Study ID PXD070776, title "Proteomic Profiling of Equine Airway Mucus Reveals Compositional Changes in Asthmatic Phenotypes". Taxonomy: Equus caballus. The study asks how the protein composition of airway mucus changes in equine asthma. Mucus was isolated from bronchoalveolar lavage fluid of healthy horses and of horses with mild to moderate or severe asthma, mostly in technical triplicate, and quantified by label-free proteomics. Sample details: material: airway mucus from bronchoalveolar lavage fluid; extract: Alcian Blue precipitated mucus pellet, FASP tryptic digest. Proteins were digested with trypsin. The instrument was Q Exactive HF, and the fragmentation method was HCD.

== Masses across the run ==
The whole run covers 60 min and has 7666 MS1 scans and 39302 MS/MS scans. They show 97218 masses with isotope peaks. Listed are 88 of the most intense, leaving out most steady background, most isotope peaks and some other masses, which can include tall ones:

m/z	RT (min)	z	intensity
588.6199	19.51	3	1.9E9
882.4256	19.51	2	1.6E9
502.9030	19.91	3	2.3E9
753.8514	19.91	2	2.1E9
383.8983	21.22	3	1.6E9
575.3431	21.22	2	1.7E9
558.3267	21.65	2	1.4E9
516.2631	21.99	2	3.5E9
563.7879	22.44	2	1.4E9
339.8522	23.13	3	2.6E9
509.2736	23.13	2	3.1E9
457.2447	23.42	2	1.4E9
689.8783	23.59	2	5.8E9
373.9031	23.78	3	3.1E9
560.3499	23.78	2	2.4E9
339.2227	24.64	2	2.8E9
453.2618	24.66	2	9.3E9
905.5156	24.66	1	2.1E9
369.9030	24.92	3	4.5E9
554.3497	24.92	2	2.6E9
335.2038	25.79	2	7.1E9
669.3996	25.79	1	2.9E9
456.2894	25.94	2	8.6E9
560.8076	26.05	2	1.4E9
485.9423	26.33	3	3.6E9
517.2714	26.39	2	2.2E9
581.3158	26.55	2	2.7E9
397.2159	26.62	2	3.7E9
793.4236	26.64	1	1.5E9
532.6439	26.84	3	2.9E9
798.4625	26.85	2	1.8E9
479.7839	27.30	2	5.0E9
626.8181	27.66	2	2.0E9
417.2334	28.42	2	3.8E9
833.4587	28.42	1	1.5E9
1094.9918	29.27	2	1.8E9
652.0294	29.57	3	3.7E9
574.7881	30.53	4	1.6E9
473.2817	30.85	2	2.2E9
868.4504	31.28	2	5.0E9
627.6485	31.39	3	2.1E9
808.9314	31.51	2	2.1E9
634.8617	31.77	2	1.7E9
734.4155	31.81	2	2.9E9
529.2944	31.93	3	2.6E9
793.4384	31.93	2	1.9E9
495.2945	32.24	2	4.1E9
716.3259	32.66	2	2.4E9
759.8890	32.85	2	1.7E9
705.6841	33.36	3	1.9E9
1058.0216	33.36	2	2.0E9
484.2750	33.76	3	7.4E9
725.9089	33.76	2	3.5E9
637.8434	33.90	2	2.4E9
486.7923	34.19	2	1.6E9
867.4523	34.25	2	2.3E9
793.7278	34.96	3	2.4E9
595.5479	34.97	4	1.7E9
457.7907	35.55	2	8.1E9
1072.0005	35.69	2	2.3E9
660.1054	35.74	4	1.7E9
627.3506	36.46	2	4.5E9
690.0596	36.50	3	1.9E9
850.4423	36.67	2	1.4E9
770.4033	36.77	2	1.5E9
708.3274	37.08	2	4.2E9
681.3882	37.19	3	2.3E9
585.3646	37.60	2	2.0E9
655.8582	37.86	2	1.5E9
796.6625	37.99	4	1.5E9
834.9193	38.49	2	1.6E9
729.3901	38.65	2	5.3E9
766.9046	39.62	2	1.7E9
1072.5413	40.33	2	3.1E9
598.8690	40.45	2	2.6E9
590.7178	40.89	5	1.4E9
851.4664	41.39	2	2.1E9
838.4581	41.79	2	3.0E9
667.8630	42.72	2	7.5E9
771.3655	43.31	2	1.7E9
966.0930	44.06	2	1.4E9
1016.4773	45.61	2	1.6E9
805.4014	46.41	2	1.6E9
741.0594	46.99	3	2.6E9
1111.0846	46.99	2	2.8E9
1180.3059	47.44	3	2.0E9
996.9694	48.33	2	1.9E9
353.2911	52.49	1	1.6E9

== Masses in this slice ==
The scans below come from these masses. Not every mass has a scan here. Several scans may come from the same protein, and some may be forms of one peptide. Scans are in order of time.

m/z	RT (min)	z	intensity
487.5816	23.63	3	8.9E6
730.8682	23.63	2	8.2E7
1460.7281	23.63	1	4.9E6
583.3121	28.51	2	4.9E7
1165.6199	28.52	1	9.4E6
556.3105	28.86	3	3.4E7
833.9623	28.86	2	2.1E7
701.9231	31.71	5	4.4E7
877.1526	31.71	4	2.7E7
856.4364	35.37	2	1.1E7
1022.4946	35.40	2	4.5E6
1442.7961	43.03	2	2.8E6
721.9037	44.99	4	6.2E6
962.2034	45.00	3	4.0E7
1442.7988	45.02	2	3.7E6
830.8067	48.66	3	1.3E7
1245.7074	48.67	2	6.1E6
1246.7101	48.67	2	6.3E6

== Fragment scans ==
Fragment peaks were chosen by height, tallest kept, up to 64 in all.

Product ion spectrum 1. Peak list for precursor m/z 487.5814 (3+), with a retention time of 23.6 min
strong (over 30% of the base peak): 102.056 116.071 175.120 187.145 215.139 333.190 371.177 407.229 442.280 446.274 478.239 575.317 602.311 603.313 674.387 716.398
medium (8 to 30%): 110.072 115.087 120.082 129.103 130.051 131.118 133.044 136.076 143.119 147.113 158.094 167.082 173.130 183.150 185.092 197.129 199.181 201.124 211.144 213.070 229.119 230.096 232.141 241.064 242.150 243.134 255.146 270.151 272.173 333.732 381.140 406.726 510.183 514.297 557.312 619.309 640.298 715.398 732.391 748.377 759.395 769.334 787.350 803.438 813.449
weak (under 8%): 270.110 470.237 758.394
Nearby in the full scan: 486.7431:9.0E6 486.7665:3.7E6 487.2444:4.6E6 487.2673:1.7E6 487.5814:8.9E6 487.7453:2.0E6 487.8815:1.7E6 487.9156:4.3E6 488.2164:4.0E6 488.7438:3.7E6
Best hit: IQEEGTEVELTGR
Reliability: 0.99
From: Alpha-2-macroglobulin (A2M, F6RI47)
Fragment assignments:
102.056	Imm-E
158.094	y1-17
175.120	y1
232.141	y2
242.150	b2
333.190	y3
446.274	y4
557.312	y5-18
575.317	y5
640.298	b6-18
674.387	y6
769.334	b7-18
787.350	b7

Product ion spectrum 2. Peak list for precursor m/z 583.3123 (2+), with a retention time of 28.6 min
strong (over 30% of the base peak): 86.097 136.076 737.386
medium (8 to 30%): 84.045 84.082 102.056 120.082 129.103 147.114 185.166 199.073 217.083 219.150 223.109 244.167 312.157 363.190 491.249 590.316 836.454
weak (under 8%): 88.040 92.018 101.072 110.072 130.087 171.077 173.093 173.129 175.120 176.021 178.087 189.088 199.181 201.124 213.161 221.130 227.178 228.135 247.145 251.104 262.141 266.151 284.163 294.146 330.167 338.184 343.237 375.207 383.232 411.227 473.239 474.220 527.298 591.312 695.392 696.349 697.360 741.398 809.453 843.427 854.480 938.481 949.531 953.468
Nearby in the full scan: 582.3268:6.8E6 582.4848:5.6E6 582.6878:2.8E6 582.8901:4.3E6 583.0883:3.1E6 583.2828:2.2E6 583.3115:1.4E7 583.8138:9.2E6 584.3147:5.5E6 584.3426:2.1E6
Best hit: ESLVFVQTDK
Reliability: 0.99
From: Alpha-2-macroglobulin (A2M, F6RI47)
Fragment assignments:
84.045	Imm-E-18
84.082	Imm-K-17
86.097	Imm-L/I
88.040	Imm-D
101.072	Imm-Q
102.056	a1
120.082	Imm-F
129.103	y1-18
130.087	y1-17
147.114	y1
173.129	internal-SL-28
185.166	internal-LV-28
189.088	a2
199.073	b2-18
201.124	internal-SL
213.161	internal-LV
217.083	b2
219.150	internal-VF-28
228.135	internal-VQ
247.145	internal-VF
262.141	y2
312.157	b3-18
330.167	b3
363.190	y3
375.207	internal-FVQ
411.227	b4-18
473.239	y4-18
474.220	y4-17
491.249	y4
590.316	y5
737.386	y6
836.454	y7
949.531	y8

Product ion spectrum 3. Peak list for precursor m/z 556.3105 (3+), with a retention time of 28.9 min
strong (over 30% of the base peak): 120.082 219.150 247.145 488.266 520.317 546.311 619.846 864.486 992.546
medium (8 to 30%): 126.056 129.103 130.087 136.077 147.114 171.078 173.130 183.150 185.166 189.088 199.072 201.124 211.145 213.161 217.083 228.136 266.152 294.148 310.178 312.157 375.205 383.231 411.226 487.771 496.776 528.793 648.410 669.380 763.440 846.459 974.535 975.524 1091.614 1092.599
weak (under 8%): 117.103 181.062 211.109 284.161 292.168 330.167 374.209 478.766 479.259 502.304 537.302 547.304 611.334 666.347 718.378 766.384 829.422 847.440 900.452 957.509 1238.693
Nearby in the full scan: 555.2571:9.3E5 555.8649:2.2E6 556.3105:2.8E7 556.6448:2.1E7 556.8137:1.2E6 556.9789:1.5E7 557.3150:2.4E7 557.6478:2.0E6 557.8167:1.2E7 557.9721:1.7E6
Compared with scan 2, this peptide measures about 501.30 Da heavier. Recurring here: scan 2's b2, b3 and y1. Shifted by that mass: scan 2's y2 to 763.440 (y6 here), y3 to 864.486 (y7 here), y4 to 992.546 (y8 here), y5 to 1091.614 (y9 here), y6 to 1238.693 (y10 here).
Best hit: ESLVFVQTDKPIYK
Reliability: 0.99
From: Alpha-2-macroglobulin (A2M, F6RI47)
Fragment assignments:
120.082	Imm-F
129.103	y1-18
130.087	y1-17
136.077	Imm-Y
147.114	y1
173.130	internal-SL-28
183.150	internal-PI-28
185.166	internal-LV-28
189.088	a2
199.072	b2-18
201.124	internal-SL
211.145	internal-PI
213.161	internal-LV
217.083	b2
219.150	internal-VF-28
228.136	internal-VQ
247.145	internal-VF
292.168	y2-18
310.178	y2
312.157	b3-18
330.167	b3
374.209	internal-PIY
375.205	internal-FVQ
411.226	b4-18
487.771	y8-18(2+)
488.266	y8-17(2+)
496.776	y8(2+)
502.304	y4-18
520.317	y4
537.302	y9-18(2+)
546.311	y9(2+)
611.334	y10-17(2+)
619.846	y10(2+)
648.410	y5
669.380	y11(2+)
763.440	y6
864.486	y7
974.535	y8-18
975.524	y8-17
992.546	y8
1091.614	y9
1238.693	y10

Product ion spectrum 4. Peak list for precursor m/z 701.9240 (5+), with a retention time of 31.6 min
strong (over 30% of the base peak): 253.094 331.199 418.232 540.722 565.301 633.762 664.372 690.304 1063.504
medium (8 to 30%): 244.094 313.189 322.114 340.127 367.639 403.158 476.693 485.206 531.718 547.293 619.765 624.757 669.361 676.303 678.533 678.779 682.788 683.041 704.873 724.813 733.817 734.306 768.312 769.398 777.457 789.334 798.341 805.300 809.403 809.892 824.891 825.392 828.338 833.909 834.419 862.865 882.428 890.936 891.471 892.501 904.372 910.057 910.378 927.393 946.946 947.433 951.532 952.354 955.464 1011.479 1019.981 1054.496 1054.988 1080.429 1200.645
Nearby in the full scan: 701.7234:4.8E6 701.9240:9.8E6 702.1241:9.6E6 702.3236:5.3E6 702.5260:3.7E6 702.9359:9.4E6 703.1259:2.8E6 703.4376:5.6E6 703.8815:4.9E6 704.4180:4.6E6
Best hit: DHSPC[+57.0215]HAFQWLSEENEEAHHTANLVFSPSK at M+1
Reliability: 0.99
From: Alpha-2-macroglobulin (A2M, F6RI47)
Fragment assignments:
244.094	internal-EN
253.094	b2
313.189	y3-18
322.114	b3-18
331.199	y3
340.127	b3
367.639	b6(2+)
403.158	b7(2+)
418.232	y4
476.693	b8(2+)
531.718	b9-18(2+)
540.722	b9(2+)
547.293	y5-18
565.301	y5
624.757	b10-18(2+)
633.762	b10(2+)
664.372	y6
669.361	y12(2+)
690.304	b11(2+)
704.873	y13(2+)
724.813	b12-18(2+)
733.817	b12(2+)
769.398	y14(2+)
777.457	y7
789.334	b13-18(2+)
798.341	b13(2+)
805.300	b7
833.909	y15(2+)
862.865	b14(2+)
882.428	y16-17(2+)
890.936	y16(2+)
910.057	b23(3+)
946.946	y17-17(2+)
955.464	y17(2+)
1011.479	y18-17(2+)
1019.981	y18(2+)
1054.496	y19-18(2+)
1054.988	y19-17(2+)
1063.504	y19(2+)
1080.429	b9
1200.645	y11

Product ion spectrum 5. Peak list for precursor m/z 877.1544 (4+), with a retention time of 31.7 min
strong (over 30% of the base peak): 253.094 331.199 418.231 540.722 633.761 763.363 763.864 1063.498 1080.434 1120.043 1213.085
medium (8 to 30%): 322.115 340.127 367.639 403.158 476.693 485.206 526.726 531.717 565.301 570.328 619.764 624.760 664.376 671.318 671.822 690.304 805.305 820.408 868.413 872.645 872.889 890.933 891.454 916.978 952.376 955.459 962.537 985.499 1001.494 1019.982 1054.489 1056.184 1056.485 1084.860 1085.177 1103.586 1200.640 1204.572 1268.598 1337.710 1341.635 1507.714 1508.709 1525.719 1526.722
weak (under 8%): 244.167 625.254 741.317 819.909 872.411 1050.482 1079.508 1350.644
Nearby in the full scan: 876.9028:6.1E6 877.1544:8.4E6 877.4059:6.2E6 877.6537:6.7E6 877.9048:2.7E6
Best hit: DHSPC[+57.0215]HAFQWLSEENEEAHHTANLVFSPSK at M+1
Reliability: 0.99
From: Alpha-2-macroglobulin (A2M, F6RI47)
Fragment assignments:
253.094	b2
322.115	b3-18
331.199	y3
340.127	b3
367.639	b6(2+)
403.158	b7(2+)
418.231	y4
476.693	b8(2+)
531.717	b9-18(2+)
540.722	b9(2+)
565.301	y5
624.760	b10-18(2+)
625.254	b10-17(2+)
633.761	b10(2+)
664.376	y6
690.304	b11(2+)
741.317	internal-PC[+57.0215]HAFQ
805.305	b7
872.645	parent-17(4+)
872.889	parent-17(4+) 13C
890.933	y16(2+)
952.376	b8
955.459	y17(2+)
962.537	y9
1019.982	y18(2+)
1054.489	y19-18(2+)
1063.498	y19(2+)
1080.434	b9
1120.043	y20(2+)
1200.640	y11
1204.572	y21-17(2+)
1213.085	y21(2+)
1268.598	y22-17(2+)
1337.710	y12
1341.635	y23-18(2+)
1350.644	y23(2+)

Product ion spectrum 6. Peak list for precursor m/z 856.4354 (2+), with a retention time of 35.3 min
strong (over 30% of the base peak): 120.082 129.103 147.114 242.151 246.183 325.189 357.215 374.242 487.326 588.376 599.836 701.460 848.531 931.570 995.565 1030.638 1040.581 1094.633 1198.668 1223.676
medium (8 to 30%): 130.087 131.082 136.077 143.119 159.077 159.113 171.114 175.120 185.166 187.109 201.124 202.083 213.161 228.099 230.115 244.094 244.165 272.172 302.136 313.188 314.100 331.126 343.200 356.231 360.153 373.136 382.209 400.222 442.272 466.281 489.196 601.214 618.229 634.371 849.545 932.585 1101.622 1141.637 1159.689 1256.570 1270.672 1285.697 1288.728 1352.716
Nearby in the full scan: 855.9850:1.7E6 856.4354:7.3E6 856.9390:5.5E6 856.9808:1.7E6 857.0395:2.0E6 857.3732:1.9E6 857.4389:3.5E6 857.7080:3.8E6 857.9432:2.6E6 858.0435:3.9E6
Best hit: ASSNEEVM[+15.9949]FLTIQVK
Reliability: 0.99
From: Alpha-2-macroglobulin (A2M, F6RI47)
Fragment assignments:
120.082	Imm-F
129.103	y1-18
130.087	y1-17
131.082	a2
147.114	y1
159.077	b2
202.083	internal-SN
228.099	b3-18
244.094	internal-NE
246.183	y2
325.189	internal-TIQ-18
331.126	internal-SNE
343.200	internal-TIQ
356.231	y3-18
357.215	y3-17
360.153	b4
373.136	internal-NEE
374.242	y3
487.326	y4
489.196	b5
588.376	y5
601.214	b6-17
701.460	y6
848.531	y7
931.570	y8-64
995.565	y8
1030.638	y9-64
1094.633	y9
1223.676	y10
1288.728	y11-64
1352.716	y11
Apparently also in the isolation window: AGLALSPPEGALPAPPPR [z=2] - y1 175.120, b3 242.151, y2 272.172, b4 313.188, y4 466.281, y6 634.371, y12 1198.668, y13 1285.697

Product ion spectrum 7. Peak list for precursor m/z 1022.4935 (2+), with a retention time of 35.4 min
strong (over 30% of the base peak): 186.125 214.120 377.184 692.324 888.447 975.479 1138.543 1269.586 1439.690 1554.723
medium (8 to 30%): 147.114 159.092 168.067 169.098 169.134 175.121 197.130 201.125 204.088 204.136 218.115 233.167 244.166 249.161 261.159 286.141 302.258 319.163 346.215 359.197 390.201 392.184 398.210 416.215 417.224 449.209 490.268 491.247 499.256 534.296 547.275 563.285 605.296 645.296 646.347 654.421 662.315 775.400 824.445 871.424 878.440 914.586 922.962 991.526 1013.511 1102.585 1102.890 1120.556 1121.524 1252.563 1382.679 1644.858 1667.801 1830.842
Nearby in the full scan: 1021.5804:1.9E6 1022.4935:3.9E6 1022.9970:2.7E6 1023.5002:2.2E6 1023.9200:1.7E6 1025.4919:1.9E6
Best hit: NVYIN[+0.9840]GIMYSPVSNTNEK
Reliability: 0.99
From: Alpha-2-macroglobulin (A2M, F6RI47)
Fragment assignments:
147.114	y1
169.134	internal-PV-28
186.125	a2
197.130	internal-PV
214.120	b2
286.141	internal-IN[+0.9840]G
377.184	b3
390.201	y3
392.184	internal-YIN[+0.9840]
449.209	internal-YIN[+0.9840]G
490.268	b4
491.247	y4
499.256	internal-PVSNT
605.296	b5
645.296	b6-17
662.315	b6
692.324	y6
775.400	b7
871.424	y8-17
888.447	y8
975.479	y9
1121.524	y10-17
1138.543	y10
1252.563	y11-17
1269.586	y11
1382.679	y12
1439.690	b13
1554.723	y14
1667.801	y15

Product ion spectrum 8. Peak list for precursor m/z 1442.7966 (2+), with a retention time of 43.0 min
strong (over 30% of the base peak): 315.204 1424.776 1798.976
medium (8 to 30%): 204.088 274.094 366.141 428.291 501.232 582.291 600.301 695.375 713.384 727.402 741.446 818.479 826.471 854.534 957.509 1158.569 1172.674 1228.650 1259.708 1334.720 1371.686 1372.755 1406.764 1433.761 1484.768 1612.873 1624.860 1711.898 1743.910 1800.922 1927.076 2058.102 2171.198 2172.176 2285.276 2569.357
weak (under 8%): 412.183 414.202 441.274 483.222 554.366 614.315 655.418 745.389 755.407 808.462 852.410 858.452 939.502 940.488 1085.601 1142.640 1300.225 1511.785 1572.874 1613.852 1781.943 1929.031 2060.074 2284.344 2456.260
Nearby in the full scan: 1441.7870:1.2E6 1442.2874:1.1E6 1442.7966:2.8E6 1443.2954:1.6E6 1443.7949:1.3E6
Best hit: AVDQSVLLMKPEAELSPASVYNLLPAK at M+1
Reliability: 0.90
From: Alpha-2-macroglobulin (A2M, F6QAD8)
Fragment assignments:
315.204	y3
414.202	b4
428.291	y4
483.222	b5-18
501.232	b5
582.291	b6-18
600.301	b6
655.418	y6
695.375	b7-18
713.384	b7
808.462	b8-18
818.479	y7
826.471	b8
939.502	b9-18
940.488	b18(2+)
957.509	b9
1085.601	b10
1142.640	y21(2+)
1172.674	y11
1228.650	b23(2+)
1259.708	y12
1406.764	y26(2+)
1433.761	parent-17(2+)
1511.785	b14
1572.874	y15
1624.860	b15
1711.898	b16
1781.943	y17-17
1798.976	y17
1927.076	y18
2058.102	y19
2171.198	y20
2456.260	b23
2569.357	b24

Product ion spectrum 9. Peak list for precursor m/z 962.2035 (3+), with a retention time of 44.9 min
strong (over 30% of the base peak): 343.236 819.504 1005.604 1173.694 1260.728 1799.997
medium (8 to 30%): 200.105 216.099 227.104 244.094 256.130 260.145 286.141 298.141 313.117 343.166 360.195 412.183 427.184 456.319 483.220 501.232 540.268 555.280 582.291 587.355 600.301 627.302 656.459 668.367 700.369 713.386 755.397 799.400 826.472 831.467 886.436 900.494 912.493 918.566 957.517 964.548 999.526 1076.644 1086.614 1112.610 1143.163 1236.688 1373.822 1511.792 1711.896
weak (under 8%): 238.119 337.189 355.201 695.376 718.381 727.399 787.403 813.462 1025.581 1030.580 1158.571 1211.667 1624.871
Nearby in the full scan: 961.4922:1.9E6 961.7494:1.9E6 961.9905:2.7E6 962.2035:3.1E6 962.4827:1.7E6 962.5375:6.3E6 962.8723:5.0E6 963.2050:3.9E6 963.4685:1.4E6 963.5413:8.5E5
Best hit: AVDQSVLLMKPEAELSPASVYSLLPVK
Reliability: 0.99
From: Alpha-2-macroglobulin (A2M, F6RI47)
Fragment assignments:
216.099	internal-QS
227.104	internal-PE
238.119	internal-SPA-18
244.094	internal-DQ
256.130	internal-SPA
260.145	internal-MK
286.141	b3
298.141	internal-PEA
337.189	internal-KPE-18
343.166	internal-VDQ
343.236	y3
355.201	internal-KPE
427.184	internal-PEAE
456.319	y4
483.220	b5-18
501.232	b5
540.268	internal-PEAEL
582.291	b6-18
587.355	y11(2+)
600.301	b6
627.302	internal-PEAELS
695.376	b7-18
713.386	b7
819.504	y7
826.472	b8
900.494	y17(2+)
918.566	y8
957.517	b9
964.548	y18(2+)
1005.604	y9
1076.644	y10
1086.614	y20(2+)
1143.163	y21(2+)
1173.694	y11
1260.728	y12
1373.822	y13
1511.792	b14
1624.871	b15
1711.896	b16
1799.997	y17

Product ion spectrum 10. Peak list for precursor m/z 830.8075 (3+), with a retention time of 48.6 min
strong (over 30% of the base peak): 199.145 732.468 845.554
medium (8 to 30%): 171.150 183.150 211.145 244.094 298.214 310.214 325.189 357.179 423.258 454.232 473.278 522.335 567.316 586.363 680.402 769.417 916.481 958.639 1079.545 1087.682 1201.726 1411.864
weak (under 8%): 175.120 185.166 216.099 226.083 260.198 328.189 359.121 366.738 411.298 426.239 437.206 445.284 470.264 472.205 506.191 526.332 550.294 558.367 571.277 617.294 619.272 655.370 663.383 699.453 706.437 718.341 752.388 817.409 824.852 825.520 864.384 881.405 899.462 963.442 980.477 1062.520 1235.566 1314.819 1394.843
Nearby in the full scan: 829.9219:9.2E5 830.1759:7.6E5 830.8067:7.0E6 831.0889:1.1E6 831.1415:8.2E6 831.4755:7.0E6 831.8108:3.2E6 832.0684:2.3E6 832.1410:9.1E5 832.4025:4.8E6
Best hit: VVVLDENFYPLNELIPLVYIK
Reliability: 0.99
From: Alpha-2-macroglobulin (A2M, F6RI47)
Fragment assignments:
171.150	a2
183.150	internal-PL-28
199.145	b2
211.145	internal-PL
216.099	internal-EN-28
226.083	internal-EN-18
244.094	internal-EN
260.198	y2
298.214	b3
310.214	internal-PLV
325.189	internal-PLN
328.189	internal-VLD
357.179	internal-LNE
359.121	internal-DEN
366.738	y6(2+)
411.298	b4
423.258	y3
454.232	internal-PLNE
470.264	internal-LNEL
472.205	internal-LDEN
473.278	internal-PLVY
506.191	internal-DENF
522.335	y4
526.332	b5
567.316	internal-PLNEL
586.363	internal-PLVYI
655.370	b6
680.402	internal-PLNELI
706.437	y12(2+)
732.468	y6
752.388	b7-17
769.417	b7
845.554	y7
899.462	b8-17
916.481	b8
958.639	y8
1062.520	b9-17
1079.545	b9
1087.682	y9
1201.726	y10
1314.819	y11
1394.843	y12-17
1411.864	y12

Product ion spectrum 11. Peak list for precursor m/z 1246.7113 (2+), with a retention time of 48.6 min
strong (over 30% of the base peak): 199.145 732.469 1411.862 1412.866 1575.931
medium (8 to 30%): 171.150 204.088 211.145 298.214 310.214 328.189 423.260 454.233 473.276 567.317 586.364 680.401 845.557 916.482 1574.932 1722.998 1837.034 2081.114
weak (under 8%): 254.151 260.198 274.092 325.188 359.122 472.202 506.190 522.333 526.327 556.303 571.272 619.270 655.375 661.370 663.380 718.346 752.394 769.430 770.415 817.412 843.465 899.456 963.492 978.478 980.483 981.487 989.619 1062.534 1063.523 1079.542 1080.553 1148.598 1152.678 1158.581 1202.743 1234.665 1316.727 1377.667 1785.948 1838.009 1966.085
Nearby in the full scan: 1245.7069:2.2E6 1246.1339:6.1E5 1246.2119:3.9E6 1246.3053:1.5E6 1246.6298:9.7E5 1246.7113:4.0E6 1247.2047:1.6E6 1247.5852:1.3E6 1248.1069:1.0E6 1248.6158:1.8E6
Best hit: VVVLDENFYPLNELIPLVYIK at M+2
Reliability: 0.90
Alternatives: VVVLDENFYPLN[+0.9840]ELIPLVYIK at M+1, probability 0.10
The 1 Da shift has two readings: isotope or deamidation.
From: Alpha-2-macroglobulin (A2M, F6RI47)
Fragment assignments for the leading candidate:
171.150	a2
199.145	b2
211.145	internal-PL
260.198	y2
298.214	b3
310.214	internal-PLV
325.188	internal-PLN
328.189	internal-VLD
359.122	internal-DEN
423.260	y3
454.233	internal-PLNE
473.276	internal-PLVY
506.190	internal-DENF
522.333	y4
526.327	b5
567.317	internal-PLNEL
586.364	internal-PLVYI
655.375	b6
680.401	internal-PLNELI
732.469	y6
752.394	b7-17
845.557	y7
899.456	b8-17
916.482	b8
1062.534	b9-17
1079.542	b9
1080.553	b9 13C
1158.581	b10-18
1411.862	y12
1412.866	y12 13C
1574.932	y13
1575.931	y13 13C
1838.009	b16-18

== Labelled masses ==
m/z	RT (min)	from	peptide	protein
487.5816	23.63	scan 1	IQEEGTEVELTGR	A2M
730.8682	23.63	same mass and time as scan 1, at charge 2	IQEEGTEVELTGR	A2M
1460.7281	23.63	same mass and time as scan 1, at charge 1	IQEEGTEVELTGR	A2M
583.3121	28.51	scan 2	ESLVFVQTDK	A2M
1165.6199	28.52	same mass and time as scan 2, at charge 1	ESLVFVQTDK	A2M
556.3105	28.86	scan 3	ESLVFVQTDKPIYK	A2M
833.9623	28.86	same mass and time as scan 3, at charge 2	ESLVFVQTDKPIYK	A2M
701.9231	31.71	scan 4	DHSPC[+57.0215]HAFQWLSEENEEAHHTANLVFSPSK at M+1	A2M
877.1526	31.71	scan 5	DHSPC[+57.0215]HAFQWLSEENEEAHHTANLVFSPSK at M+1	A2M
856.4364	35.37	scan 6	ASSNEEVM[+15.9949]FLTIQVK	A2M
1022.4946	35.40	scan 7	NVYIN[+0.9840]GIMYSPVSNTNEK	A2M
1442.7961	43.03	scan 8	AVDQSVLLMKPEAELSPASVYNLLPAK at M+1	A2M
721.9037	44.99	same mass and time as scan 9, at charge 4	AVDQSVLLMKPEAELSPASVYSLLPVK	A2M
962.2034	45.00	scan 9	AVDQSVLLMKPEAELSPASVYSLLPVK	A2M
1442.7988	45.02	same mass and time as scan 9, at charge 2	AVDQSVLLMKPEAELSPASVYSLLPVK	A2M
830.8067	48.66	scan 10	VVVLDENFYPLNELIPLVYIK	A2M
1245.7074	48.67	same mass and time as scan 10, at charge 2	VVVLDENFYPLNELIPLVYIK	A2M
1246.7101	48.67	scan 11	VVVLDENFYPLNELIPLVYIK at M+2	A2M

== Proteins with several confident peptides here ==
- Scans 1, 2, 3, 4, 5, 6, 7, 9, 10 and 11: 8 peptides of Alpha-2-macroglobulin (A2M, F6RI47). These scans cover residues 94-108, 126-139, 148-168, 326-338, 427-456, 599-625 and 649-666 of its 1476 residues.